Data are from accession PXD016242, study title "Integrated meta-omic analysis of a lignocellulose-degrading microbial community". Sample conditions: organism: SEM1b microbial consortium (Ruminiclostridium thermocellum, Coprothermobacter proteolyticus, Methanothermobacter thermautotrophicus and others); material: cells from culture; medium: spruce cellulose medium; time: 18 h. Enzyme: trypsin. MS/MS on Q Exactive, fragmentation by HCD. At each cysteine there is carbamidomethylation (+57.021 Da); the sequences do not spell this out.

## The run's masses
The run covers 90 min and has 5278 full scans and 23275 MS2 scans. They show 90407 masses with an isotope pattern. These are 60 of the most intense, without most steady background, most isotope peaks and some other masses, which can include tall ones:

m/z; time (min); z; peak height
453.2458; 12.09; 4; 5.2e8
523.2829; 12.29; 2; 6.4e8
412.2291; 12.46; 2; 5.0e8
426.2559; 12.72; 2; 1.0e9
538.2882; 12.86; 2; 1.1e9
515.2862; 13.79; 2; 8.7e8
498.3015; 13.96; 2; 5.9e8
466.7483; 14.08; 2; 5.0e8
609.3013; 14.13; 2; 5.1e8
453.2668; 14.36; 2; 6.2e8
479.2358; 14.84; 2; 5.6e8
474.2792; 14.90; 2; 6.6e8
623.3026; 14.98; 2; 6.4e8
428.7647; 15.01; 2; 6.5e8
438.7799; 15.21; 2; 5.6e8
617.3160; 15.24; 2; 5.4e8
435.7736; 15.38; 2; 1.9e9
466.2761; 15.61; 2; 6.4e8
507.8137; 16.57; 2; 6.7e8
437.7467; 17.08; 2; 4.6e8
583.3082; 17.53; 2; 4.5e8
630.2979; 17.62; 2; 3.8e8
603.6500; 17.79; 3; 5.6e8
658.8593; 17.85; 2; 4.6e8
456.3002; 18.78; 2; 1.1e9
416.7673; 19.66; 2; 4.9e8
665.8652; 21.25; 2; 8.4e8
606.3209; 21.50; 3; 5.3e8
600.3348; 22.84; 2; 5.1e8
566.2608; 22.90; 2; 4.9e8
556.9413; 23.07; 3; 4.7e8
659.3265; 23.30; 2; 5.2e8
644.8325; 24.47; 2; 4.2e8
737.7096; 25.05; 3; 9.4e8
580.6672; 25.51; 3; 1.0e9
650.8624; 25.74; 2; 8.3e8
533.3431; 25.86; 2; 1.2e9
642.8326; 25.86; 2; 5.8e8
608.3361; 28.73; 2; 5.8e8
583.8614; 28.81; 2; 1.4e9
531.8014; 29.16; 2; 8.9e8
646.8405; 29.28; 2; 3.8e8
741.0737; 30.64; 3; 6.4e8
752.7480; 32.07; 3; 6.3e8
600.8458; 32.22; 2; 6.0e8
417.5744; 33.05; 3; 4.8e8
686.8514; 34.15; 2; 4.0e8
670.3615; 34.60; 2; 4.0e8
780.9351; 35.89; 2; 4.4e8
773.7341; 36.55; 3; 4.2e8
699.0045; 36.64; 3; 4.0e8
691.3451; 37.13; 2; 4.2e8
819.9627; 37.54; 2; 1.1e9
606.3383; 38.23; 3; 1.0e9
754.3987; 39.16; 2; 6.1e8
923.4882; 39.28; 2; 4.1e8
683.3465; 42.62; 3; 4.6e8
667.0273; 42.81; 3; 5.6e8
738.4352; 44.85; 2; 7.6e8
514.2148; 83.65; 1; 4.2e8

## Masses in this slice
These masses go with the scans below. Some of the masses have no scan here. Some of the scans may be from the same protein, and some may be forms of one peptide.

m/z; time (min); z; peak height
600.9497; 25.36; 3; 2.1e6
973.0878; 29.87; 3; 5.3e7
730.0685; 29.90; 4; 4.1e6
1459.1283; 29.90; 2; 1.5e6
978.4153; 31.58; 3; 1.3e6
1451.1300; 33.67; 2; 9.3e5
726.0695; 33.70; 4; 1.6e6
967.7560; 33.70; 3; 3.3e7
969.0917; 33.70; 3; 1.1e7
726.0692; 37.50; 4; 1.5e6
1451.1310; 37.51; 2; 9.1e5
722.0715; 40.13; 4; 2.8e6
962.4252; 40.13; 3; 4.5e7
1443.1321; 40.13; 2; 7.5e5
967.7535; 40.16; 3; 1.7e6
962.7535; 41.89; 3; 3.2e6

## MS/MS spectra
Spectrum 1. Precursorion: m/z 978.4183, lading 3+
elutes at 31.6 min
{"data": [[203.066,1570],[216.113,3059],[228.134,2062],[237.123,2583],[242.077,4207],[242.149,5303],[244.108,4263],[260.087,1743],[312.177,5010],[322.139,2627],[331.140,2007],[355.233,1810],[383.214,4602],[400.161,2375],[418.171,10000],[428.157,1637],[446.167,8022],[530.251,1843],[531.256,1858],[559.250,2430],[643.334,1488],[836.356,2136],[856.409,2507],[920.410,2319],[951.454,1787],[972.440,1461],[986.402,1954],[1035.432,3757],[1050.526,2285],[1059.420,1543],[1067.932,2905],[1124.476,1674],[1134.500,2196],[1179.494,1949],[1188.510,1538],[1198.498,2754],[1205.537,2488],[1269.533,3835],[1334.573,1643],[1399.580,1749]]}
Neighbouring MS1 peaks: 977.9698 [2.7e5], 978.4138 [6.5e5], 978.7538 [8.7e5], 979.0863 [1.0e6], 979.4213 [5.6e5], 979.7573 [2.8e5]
Fragment ions:
312.177  y2
383.214  y3
530.251  y4
643.334  y5
920.410  y7
1035.432  y8
1198.498  y9
1269.533  y10
203.066  b2
260.087  b3
446.167  b4
559.250  b5
856.409  y7-CH4SO
1134.500  y9-CH4SO
1205.537  y10-CH4SO
1334.573  y11-CH4SO
1179.494  y19-NH3++
242.077  b3-H2O
428.157  b4-H2O
418.171  a4
531.256  a5
216.113  internal GW-CO
242.149  internal IQ
244.108  internal GW
331.140  internal SGW
355.233  internal IQL
Candidates:
#1 DSGWIQLYSENNQEAYDNM[Dioxidation]LM[Oxidation]AHR | strong
Protein: Pyruvate flavodoxin/ferredoxin oxidoreductase domain protein (Cthe_2392, A3DI15, Acetivibrio thermocellus)

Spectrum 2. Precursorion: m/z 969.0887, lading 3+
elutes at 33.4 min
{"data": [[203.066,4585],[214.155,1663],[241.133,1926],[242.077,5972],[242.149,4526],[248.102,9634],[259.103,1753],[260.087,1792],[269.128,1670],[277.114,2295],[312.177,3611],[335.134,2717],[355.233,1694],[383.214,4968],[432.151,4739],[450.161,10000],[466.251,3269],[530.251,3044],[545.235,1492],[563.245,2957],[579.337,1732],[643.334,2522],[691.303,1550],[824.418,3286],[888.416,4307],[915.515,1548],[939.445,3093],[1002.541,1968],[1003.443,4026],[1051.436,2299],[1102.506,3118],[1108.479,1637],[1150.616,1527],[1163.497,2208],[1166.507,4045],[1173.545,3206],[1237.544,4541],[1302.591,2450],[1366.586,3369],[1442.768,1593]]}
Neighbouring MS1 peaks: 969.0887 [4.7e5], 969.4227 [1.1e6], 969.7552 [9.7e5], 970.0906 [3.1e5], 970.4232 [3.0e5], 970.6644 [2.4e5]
Compared with scan 1, this peptide measures about 27.99 Da lighter. Shared peaks include scan 1's b2, b3, y2, y3, y4 and y5.
Fragment ions:
312.177  y2
383.214  y3
530.251  y4
643.334  y5
888.416  y7
1003.443  y8
1166.507  y9
1237.544  y10
1366.586  y11
1051.436  y17++
203.066  b2
260.087  b3
450.161  b4
563.245  b5
691.303  b6
466.251  y4-CH4SO
579.337  y5-CH4SO
824.418  y7-CH4SO
939.445  y8-CH4SO
1102.506  y9-CH4SO
1173.545  y10-CH4SO
1302.591  y11-CH4SO
1163.497  y19-NH3++
242.077  b3-H2O
432.151  b4-H2O
545.235  b5-H2O
214.155  internal IQ-CO
242.149  internal IQ
248.102  internal GW[Trp->Kynurenin]
335.134  internal SGW[Trp->Kynurenin]
355.233  internal IQL
Candidates:
#1 DSGW[Trp->Kynurenin]IQLYSENNQEAYDNMLM[Oxidation]AHR | strong
Protein: Pyruvate flavodoxin/ferredoxin oxidoreductase domain protein (Cthe_2392, A3DI15, Acetivibrio thermocellus)

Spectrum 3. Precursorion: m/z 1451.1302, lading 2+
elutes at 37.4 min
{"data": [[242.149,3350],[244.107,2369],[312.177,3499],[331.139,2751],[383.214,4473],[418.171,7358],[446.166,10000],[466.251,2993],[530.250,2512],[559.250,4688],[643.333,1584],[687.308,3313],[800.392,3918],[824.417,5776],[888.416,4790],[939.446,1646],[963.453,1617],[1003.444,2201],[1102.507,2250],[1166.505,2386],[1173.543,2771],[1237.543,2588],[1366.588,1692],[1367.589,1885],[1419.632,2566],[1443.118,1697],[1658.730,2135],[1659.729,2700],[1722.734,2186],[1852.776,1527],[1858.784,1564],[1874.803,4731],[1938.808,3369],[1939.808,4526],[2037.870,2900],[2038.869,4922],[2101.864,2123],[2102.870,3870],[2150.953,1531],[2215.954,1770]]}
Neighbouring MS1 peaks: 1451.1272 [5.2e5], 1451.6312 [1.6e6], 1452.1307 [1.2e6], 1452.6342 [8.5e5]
Compared with scan 2, the neutral mass is about 4.00 Da lighter. Shared peaks include scan 2's y3, y4, y5, y7, y8, y9, y10 and y11. Moved by the same mass: scan 2's b4 to 446.166, b5 to 559.250, b6 to 687.308.
Fragment ions:
312.177  y2
383.214  y3
530.250  y4
643.333  y5
888.416  y7
1003.444  y8
1166.505  y9
1237.543  y10
1366.588  y11
1722.734  y14
1938.808  y16
2101.864  y17
446.166  b4
559.250  b5
687.308  b6
800.392  b7
963.453  b8
466.251  y4-CH4SO
824.417  y7-CH4SO
939.446  y8-CH4SO
1102.507  y9-CH4SO
1173.543  y10-CH4SO
1658.730  y14-CH4SO
1874.803  y16-CH4SO
2037.870  y17-CH4SO
2150.953  y18-CH4SO
418.171  a4
242.149  internal IQ
244.107  internal GW
331.139  internal SGW
1367.589  y11 M+1
1659.729  y14-CH4SO M+1
1939.808  y16 M+1
2038.869  y17-CH4SO M+1
2102.870  y17 M+1
Candidates:
#1 DSGWIQLYSENNQEAYDNMLM[Oxidation]AHR | very strong
Protein: Pyruvate flavodoxin/ferredoxin oxidoreductase domain protein (Cthe_2392, A3DI15, Acetivibrio thermocellus)

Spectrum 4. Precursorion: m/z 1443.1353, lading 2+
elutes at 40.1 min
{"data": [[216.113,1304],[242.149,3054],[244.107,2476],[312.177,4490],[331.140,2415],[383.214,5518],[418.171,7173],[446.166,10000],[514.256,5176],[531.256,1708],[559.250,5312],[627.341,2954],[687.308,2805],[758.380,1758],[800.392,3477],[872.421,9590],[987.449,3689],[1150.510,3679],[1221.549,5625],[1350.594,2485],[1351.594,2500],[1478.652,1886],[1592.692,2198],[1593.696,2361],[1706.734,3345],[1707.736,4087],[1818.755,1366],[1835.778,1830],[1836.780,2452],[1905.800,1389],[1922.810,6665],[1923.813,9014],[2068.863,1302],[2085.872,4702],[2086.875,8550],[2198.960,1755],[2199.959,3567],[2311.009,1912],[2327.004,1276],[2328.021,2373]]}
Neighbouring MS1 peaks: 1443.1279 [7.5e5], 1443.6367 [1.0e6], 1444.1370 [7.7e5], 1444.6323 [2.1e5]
Against scan 3, the neutral mass is about 15.99 Da lighter. The peaks in common include that scan's b4, b5, b6, b7, y2 and y3. Shifted by that mass: scan 3's y4 to 514.256, y5 to 627.341, y7 to 872.421, y8 to 987.449, y9 to 1150.510.
Fragment ions:
312.177  y2
383.214  y3
514.256  y4
627.341  y5
758.380  y6
872.421  y7
987.449  y8
1150.510  y9
1221.549  y10
1350.594  y11
1478.652  y12
1592.692  y13
1706.734  y14
1835.778  y15
1922.810  y16
2085.872  y17
2198.960  y18
2327.004  y19
446.166  b4
559.250  b5
687.308  b6
800.392  b7
1818.755  y15-NH3
2068.863  y17-NH3
418.171  a4
531.256  a5
216.113  internal GW-CO
242.149  internal IQ
244.107  internal GW
331.140  internal SGW
1351.594  y11 M+1
1593.696  y13 M+1
1707.736  y14 M+1
1836.780  y15 M+1
1923.813  y16 M+1
2086.875  y17 M+1
2199.959  y18 M+1
2328.021  y19 M+1
Candidates:
#1 DSGWIQLYSENNQEAYDNMLMAHR | very strong
Protein: Pyruvate flavodoxin/ferredoxin oxidoreductase domain protein (Cthe_2392, A3DI15, Acetivibrio thermocellus)

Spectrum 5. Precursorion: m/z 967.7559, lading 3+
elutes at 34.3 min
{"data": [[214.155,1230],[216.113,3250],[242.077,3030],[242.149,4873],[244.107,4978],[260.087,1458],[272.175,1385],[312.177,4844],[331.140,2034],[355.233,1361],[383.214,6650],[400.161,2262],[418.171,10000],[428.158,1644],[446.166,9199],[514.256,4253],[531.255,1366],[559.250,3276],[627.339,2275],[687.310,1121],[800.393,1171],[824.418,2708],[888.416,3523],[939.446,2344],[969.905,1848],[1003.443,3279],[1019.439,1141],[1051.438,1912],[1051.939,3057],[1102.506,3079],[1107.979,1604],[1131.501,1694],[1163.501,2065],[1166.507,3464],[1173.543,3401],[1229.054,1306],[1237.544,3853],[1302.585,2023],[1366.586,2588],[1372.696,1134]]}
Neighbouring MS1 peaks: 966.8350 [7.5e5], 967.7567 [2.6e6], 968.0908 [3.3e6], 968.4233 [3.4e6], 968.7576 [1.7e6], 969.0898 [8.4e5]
Same neutral mass as scan 3, in a different charge state, but 3 min earlier. A modification may sit on another residue here, which would move the fragments between the two sites. Recurring here: that scan's b7, y2, y3, y7, y8, y9, y10 and y11.
Fragment ions:
312.177  y2
383.214  y3
514.256  y4
627.339  y5
888.416  y7
1003.443  y8
1166.507  y9
1237.544  y10
1366.586  y11
969.905  y16++
1051.438  y17++
1107.979  y18++
260.087  b3
446.166  b4
559.250  b5
687.310  b6
800.393  b7
824.418  y7-CH4SO
939.446  y8-CH4SO
1102.506  y9-CH4SO
1173.543  y10-CH4SO
1302.585  y11-CH4SO
1019.439  y17-CH4SO++
1163.501  y19-NH3++
242.077  b3-H2O
428.158  b4-H2O
418.171  a4
531.255  a5
214.155  internal IQ-CO
216.113  internal GW-CO
242.149  internal IQ
244.107  internal GW
331.140  internal SGW
355.233  internal IQL
1051.939  y17++ M+1
Candidates:
#1 DSGWIQLYSENNQEAYDNM[Oxidation]LMAHR | very strong
Protein: Pyruvate flavodoxin/ferredoxin oxidoreductase domain protein (Cthe_2392, A3DI15, Acetivibrio thermocellus)

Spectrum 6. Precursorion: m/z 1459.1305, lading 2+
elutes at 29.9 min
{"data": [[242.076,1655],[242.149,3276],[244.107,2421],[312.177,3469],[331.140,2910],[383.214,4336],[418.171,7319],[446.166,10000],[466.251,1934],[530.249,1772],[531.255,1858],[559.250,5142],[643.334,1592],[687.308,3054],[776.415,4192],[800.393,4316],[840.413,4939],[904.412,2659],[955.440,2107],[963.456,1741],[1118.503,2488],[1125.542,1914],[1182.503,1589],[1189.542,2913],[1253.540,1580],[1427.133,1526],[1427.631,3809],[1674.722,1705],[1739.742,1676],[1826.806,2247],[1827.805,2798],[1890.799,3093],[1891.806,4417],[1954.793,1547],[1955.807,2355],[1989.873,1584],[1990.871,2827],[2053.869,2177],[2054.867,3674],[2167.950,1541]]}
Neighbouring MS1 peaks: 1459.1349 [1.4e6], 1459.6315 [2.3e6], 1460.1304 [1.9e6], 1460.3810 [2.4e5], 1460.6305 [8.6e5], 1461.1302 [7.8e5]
Relative to scan 5, this peptide measures about 16.00 Da heavier. Shared peaks include that scan's b4, b5, b6, b7, y2 and y3. Shifted by that mass: scan 5's y4 to 530.249, y5 to 643.334, y7 to 904.412, y9 to 1182.503, y10 to 1253.540.
Fragment ions:
312.177  y2
383.214  y3
530.249  y4
643.334  y5
904.412  y7
1182.503  y9
1253.540  y10
1954.793  y16
446.166  b4
559.250  b5
687.308  b6
800.393  b7
963.456  b8
466.251  y4-CH4SO
840.413  y7-CH4SO
955.440  y8-CH4SO
1118.503  y9-CH4SO
1189.542  y10-CH4SO
1674.722  y14-CH4SO
1890.799  y16-CH4SO
2053.869  y17-CH4SO
242.076  b3-H2O
418.171  a4
531.255  a5
1427.133  p-CH4SO++
331.140  internal SGW
1427.631  p-CH4SO++ M+1
1891.806  y16-CH4SO M+1
1955.807  y16 M+1
2054.867  y17-CH4SO M+1
Candidates:
#1 DSGWIQLYSENNQEAYDNM[Oxidation]LM[Oxidation]AHR | very strong
Protein: Pyruvate flavodoxin/ferredoxin oxidoreductase domain protein (Cthe_2392, A3DI15, Acetivibrio thermocellus)

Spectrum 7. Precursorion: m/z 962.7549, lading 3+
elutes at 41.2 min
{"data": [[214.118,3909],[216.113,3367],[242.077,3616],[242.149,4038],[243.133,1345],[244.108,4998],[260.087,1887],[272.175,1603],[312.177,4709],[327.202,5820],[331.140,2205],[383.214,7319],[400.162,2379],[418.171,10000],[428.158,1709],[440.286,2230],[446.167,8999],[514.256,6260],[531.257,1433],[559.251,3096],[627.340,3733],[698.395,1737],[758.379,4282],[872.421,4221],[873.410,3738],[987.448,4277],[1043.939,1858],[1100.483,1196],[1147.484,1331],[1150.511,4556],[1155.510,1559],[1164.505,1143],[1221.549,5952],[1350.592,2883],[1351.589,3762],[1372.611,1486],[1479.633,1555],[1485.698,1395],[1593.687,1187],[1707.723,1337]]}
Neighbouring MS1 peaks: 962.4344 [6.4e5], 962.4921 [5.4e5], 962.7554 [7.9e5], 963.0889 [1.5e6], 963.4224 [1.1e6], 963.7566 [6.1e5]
Against scan 4, the neutral mass is about 0.99 Da heavier. Shared peaks include that scan's y4, y5, y6, y7, y8, y9, y10 and y11. Moved by the same mass: that scan's y12 to 1479.633, y13 to 1593.687, y14 to 1707.723.
Fragment ions:
312.177  y2
383.214  y3
514.256  y4
627.340  y5
758.379  y6
872.421  y7
987.448  y8
1150.511  y9
1221.549  y10
1350.592  y11
1479.633  y12
1593.687  y13
1707.723  y14
1043.939  y17++
1100.483  y18++
1164.505  y19++
260.087  b3
446.167  b4
559.251  b5
242.077  b3-H2O
428.158  b4-H2O
418.171  a4
531.257  a5
216.113  internal GW-CO
242.149  internal IQ
244.108  internal GW
331.140  internal SGW
1351.589  y11 M+1
Candidates:
#1 DSGWIQLYSENNQ[Deamidated]EAYDNMLMAHR | strong
#2 DSGWIQLYSENN[Deamidated]QEAYDNMLMAHR | very weak
These differ only in where the modification sits.
Protein: Pyruvate flavodoxin/ferredoxin oxidoreductase domain protein (Cthe_2392, A3DI15, Acetivibrio thermocellus)

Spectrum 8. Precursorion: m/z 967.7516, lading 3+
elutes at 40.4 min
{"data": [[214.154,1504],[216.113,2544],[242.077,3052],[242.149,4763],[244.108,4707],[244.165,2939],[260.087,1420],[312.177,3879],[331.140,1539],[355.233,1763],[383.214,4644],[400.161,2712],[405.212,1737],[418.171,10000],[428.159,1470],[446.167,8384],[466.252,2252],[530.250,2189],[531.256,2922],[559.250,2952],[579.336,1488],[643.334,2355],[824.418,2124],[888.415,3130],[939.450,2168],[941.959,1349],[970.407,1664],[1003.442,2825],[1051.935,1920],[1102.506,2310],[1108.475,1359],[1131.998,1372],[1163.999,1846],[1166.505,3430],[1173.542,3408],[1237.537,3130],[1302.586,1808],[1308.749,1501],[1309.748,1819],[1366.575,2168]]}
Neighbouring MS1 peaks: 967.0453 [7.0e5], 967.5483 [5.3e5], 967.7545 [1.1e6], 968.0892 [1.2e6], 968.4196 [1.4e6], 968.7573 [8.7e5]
Same neutral mass as scan 3, at another charge, but 3 min later. The peaks in common include scan 3's y3, y4, y5, y7, y8, y9, y10 and y11.
Fragment ions:
312.177  y2
383.214  y3
530.250  y4
643.334  y5
888.415  y7
1003.442  y8
1166.505  y9
1237.537  y10
1366.575  y11
260.087  b3
446.167  b4
559.250  b5
466.252  y4-CH4SO
579.336  y5-CH4SO
824.418  y7-CH4SO
939.450  y8-CH4SO
1102.506  y9-CH4SO
1173.542  y10-CH4SO
1302.586  y11-CH4SO
242.077  b3-H2O
428.159  b4-H2O
418.171  a4
531.256  a5
214.154  internal IQ-CO
216.113  internal GW-CO
242.149  internal IQ
244.108  internal GW
331.140  internal SGW
355.233  internal IQL
405.212  internal QLY
Candidates:
#1 DSGWIQLYSENNQEAYDNMLM[Oxidation]AHR | strong
Protein: Pyruvate flavodoxin/ferredoxin oxidoreductase domain protein (Cthe_2392, A3DI15, Acetivibrio thermocellus)

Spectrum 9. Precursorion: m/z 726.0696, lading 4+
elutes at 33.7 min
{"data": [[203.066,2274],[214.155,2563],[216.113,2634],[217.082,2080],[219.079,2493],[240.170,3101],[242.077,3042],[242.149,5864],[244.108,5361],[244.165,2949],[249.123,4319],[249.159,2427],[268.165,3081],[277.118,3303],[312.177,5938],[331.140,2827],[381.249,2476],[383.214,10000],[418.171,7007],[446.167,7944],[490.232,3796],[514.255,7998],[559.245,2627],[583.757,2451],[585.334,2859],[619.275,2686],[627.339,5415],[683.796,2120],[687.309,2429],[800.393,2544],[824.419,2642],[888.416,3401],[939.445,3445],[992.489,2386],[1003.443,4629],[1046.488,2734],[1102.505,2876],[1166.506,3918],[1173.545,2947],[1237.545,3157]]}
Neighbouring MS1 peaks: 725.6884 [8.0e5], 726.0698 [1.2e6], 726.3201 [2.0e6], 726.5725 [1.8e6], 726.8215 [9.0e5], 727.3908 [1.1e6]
The same neutral mass as scan 5, in a different charge state. Shared peaks include scan 5's y2, y3, y4, y5, y7, y8, y9 and y10.
Fragment ions:
312.177  y2
383.214  y3
514.255  y4
627.339  y5
888.416  y7
1003.443  y8
1166.506  y9
583.757  y9++
1237.545  y10
619.275  y10++
683.796  y11++
203.066  b2
446.167  b4
559.245  b5
687.309  b6
800.393  b7
824.419  y7-CH4SO
939.445  y8-CH4SO
1102.505  y9-CH4SO
1173.545  y10-CH4SO
242.077  b3-H2O
418.171  a4
214.155  internal IQ-CO
216.113  internal GW-CO
217.082  internal SE
242.149  internal IQ
244.108  internal GW
331.140  internal SGW
Candidates:
#1 DSGWIQLYSENNQEAYDNM[Oxidation]LMAHR | very strong
Protein: Pyruvate flavodoxin/ferredoxin oxidoreductase domain protein (Cthe_2392, A3DI15, Acetivibrio thermocellus)

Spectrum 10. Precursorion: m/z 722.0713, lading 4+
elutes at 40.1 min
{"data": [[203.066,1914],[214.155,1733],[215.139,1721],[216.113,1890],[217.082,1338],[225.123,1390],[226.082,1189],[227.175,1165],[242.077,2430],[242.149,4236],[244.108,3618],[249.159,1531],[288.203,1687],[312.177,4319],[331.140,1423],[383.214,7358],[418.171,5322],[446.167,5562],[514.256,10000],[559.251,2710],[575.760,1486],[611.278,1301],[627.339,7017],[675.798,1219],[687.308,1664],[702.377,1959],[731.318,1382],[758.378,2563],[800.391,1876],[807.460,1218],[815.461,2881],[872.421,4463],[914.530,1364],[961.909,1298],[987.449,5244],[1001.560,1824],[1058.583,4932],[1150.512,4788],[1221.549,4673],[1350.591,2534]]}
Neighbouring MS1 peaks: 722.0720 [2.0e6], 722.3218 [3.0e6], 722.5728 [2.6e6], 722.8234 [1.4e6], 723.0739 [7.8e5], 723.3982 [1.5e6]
Same neutral mass as scan 4, in a different charge state and at about the same time. Shared peaks include that scan's y4, y5, y6, y7, y8, y9, y10 and y11.
Fragment ions:
312.177  y2
383.214  y3
514.256  y4
627.339  y5
758.378  y6
872.421  y7
987.449  y8
1150.512  y9
575.760  y9++
1221.549  y10
611.278  y10++
1350.591  y11
675.798  y11++
961.909  y16++
203.066  b2
446.167  b4
559.251  b5
687.308  b6
800.391  b7
731.318  y12-NH3++
242.077  b3-H2O
418.171  a4
214.155  internal IQ-CO
216.113  internal GW-CO
217.082  internal SE
242.149  internal IQ
244.108  internal GW
331.140  internal SGW
Candidates:
#1 DSGWIQLYSENNQEAYDNMLMAHR | very strong
Protein: Pyruvate flavodoxin/ferredoxin oxidoreductase domain protein (Cthe_2392, A3DI15, Acetivibrio thermocellus)

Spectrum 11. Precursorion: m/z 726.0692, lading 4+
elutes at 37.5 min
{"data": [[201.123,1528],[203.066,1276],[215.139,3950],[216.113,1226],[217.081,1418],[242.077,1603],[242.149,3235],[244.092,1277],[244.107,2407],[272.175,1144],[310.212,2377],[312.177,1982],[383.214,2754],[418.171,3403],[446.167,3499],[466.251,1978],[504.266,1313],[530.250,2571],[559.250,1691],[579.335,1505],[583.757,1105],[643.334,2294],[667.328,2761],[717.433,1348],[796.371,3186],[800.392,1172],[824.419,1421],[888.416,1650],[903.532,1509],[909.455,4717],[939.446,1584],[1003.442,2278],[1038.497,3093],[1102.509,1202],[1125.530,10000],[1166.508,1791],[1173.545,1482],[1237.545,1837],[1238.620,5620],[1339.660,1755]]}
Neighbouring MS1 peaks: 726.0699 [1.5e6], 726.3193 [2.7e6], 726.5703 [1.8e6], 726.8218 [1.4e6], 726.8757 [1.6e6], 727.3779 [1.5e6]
The same precursor as scan 9, but 4 min later. A modification may sit on another residue here, which would move the fragments between the two sites. The peaks in common include scan 9's b7, y2, y3, y7, y8, y9, y9++ and y10.
Fragment ions:
312.177  y2
383.214  y3
530.250  y4
643.334  y5
888.416  y7
1003.442  y8
1166.508  y9
583.757  y9++
1237.545  y10
203.066  b2
446.167  b4
559.250  b5
800.392  b7
466.251  y4-CH4SO
579.335  y5-CH4SO
824.419  y7-CH4SO
939.446  y8-CH4SO
1102.509  y9-CH4SO
1173.545  y10-CH4SO
242.077  b3-H2O
418.171  a4
Candidates:
#1 DSGWIQLYSENNQEAYDNMLM[Oxidation]AHR | very strong
Protein: Pyruvate flavodoxin/ferredoxin oxidoreductase domain protein (Cthe_2392, A3DI15, Acetivibrio thermocellus)

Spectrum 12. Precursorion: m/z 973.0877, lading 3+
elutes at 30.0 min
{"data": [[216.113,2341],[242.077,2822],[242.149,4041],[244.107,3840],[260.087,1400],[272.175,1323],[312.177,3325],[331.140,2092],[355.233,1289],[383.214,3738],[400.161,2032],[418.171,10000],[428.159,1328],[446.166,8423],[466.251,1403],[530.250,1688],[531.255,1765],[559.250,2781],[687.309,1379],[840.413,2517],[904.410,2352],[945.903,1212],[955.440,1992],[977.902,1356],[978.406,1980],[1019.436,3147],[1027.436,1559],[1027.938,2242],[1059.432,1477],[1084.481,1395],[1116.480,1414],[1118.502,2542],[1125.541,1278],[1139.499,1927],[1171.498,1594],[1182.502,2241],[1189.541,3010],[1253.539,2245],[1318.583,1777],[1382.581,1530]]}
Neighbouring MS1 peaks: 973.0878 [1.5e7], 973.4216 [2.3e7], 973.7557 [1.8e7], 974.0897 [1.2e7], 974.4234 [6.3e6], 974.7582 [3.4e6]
The same neutral mass as scan 6, in a different charge state and at about the same time. Shared peaks include that scan's b5, b6, y2, y3, y4, y7, y9 and y10.
Fragment ions:
312.177  y2
383.214  y3
530.250  y4
904.410  y7
1019.436  y8
1182.502  y9
1253.539  y10
1382.581  y11
977.902  y16++
1059.432  y17++
260.087  b3
446.166  b4
559.250  b5
687.309  b6
466.251  y4-CH4SO
840.413  y7-CH4SO
955.440  y8-CH4SO
1118.502  y9-CH4SO
1189.541  y10-CH4SO
1318.583  y11-CH4SO
945.903  y16-CH4SO++
1027.436  y17-CH4SO++
1171.498  y19-NH3++
242.077  b3-H2O
428.159  b4-H2O
418.171  a4
531.255  a5
216.113  internal GW-CO
242.149  internal IQ
244.107  internal GW
331.140  internal SGW
355.233  internal IQL
978.406  y16++ M+1
1027.938  y17-CH4SO++ M+1
Candidates:
#1 DSGWIQLYSENNQEAYDNM[Oxidation]LM[Oxidation]AHR | very strong
Protein: Pyruvate flavodoxin/ferredoxin oxidoreductase domain protein (Cthe_2392, A3DI15, Acetivibrio thermocellus)

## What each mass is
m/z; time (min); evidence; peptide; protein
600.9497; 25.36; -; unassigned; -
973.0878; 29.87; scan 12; DSGWIQLYSENNQEAYDNM[Oxidation]LM[Oxidation]AHR; Pyruvate flavodoxin/ferredoxin oxidoreductase domain protein (A3DI15)
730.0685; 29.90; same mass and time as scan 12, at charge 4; DSGWIQLYSENNQEAYDNM[Oxidation]LM[Oxidation]AHR; Pyruvate flavodoxin/ferredoxin oxidoreductase domain protein (A3DI15)
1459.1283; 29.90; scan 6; DSGWIQLYSENNQEAYDNM[Oxidation]LM[Oxidation]AHR; Pyruvate flavodoxin/ferredoxin oxidoreductase domain protein (A3DI15)
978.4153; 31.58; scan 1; DSGWIQLYSENNQEAYDNM[Dioxidation]LM[Oxidation]AHR; Pyruvate flavodoxin/ferredoxin oxidoreductase domain protein (A3DI15)
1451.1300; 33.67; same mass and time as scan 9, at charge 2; DSGWIQLYSENNQEAYDNM[Oxidation]LMAHR; Pyruvate flavodoxin/ferredoxin oxidoreductase domain protein (A3DI15)
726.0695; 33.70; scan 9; DSGWIQLYSENNQEAYDNM[Oxidation]LMAHR; Pyruvate flavodoxin/ferredoxin oxidoreductase domain protein (A3DI15)
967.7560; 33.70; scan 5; DSGWIQLYSENNQEAYDNM[Oxidation]LMAHR; Pyruvate flavodoxin/ferredoxin oxidoreductase domain protein (A3DI15)
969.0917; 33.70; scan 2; DSGW[Trp->Kynurenin]IQLYSENNQEAYDNMLM[Oxidation]AHR; Pyruvate flavodoxin/ferredoxin oxidoreductase domain protein (A3DI15)
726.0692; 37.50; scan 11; DSGWIQLYSENNQEAYDNMLM[Oxidation]AHR; Pyruvate flavodoxin/ferredoxin oxidoreductase domain protein (A3DI15)
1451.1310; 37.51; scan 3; DSGWIQLYSENNQEAYDNMLM[Oxidation]AHR; Pyruvate flavodoxin/ferredoxin oxidoreductase domain protein (A3DI15)
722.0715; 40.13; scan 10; DSGWIQLYSENNQEAYDNMLMAHR; Pyruvate flavodoxin/ferredoxin oxidoreductase domain protein (A3DI15)
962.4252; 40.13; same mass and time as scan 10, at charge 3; DSGWIQLYSENNQEAYDNMLMAHR; Pyruvate flavodoxin/ferredoxin oxidoreductase domain protein (A3DI15)
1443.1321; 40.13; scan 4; DSGWIQLYSENNQEAYDNMLMAHR; Pyruvate flavodoxin/ferredoxin oxidoreductase domain protein (A3DI15)
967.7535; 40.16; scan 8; DSGWIQLYSENNQEAYDNMLM[Oxidation]AHR; Pyruvate flavodoxin/ferredoxin oxidoreductase domain protein (A3DI15)
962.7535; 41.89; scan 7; DSGWIQLYSENNQ[Deamidated]EAYDNMLMAHR (site uncertain); Pyruvate flavodoxin/ferredoxin oxidoreductase domain protein (A3DI15)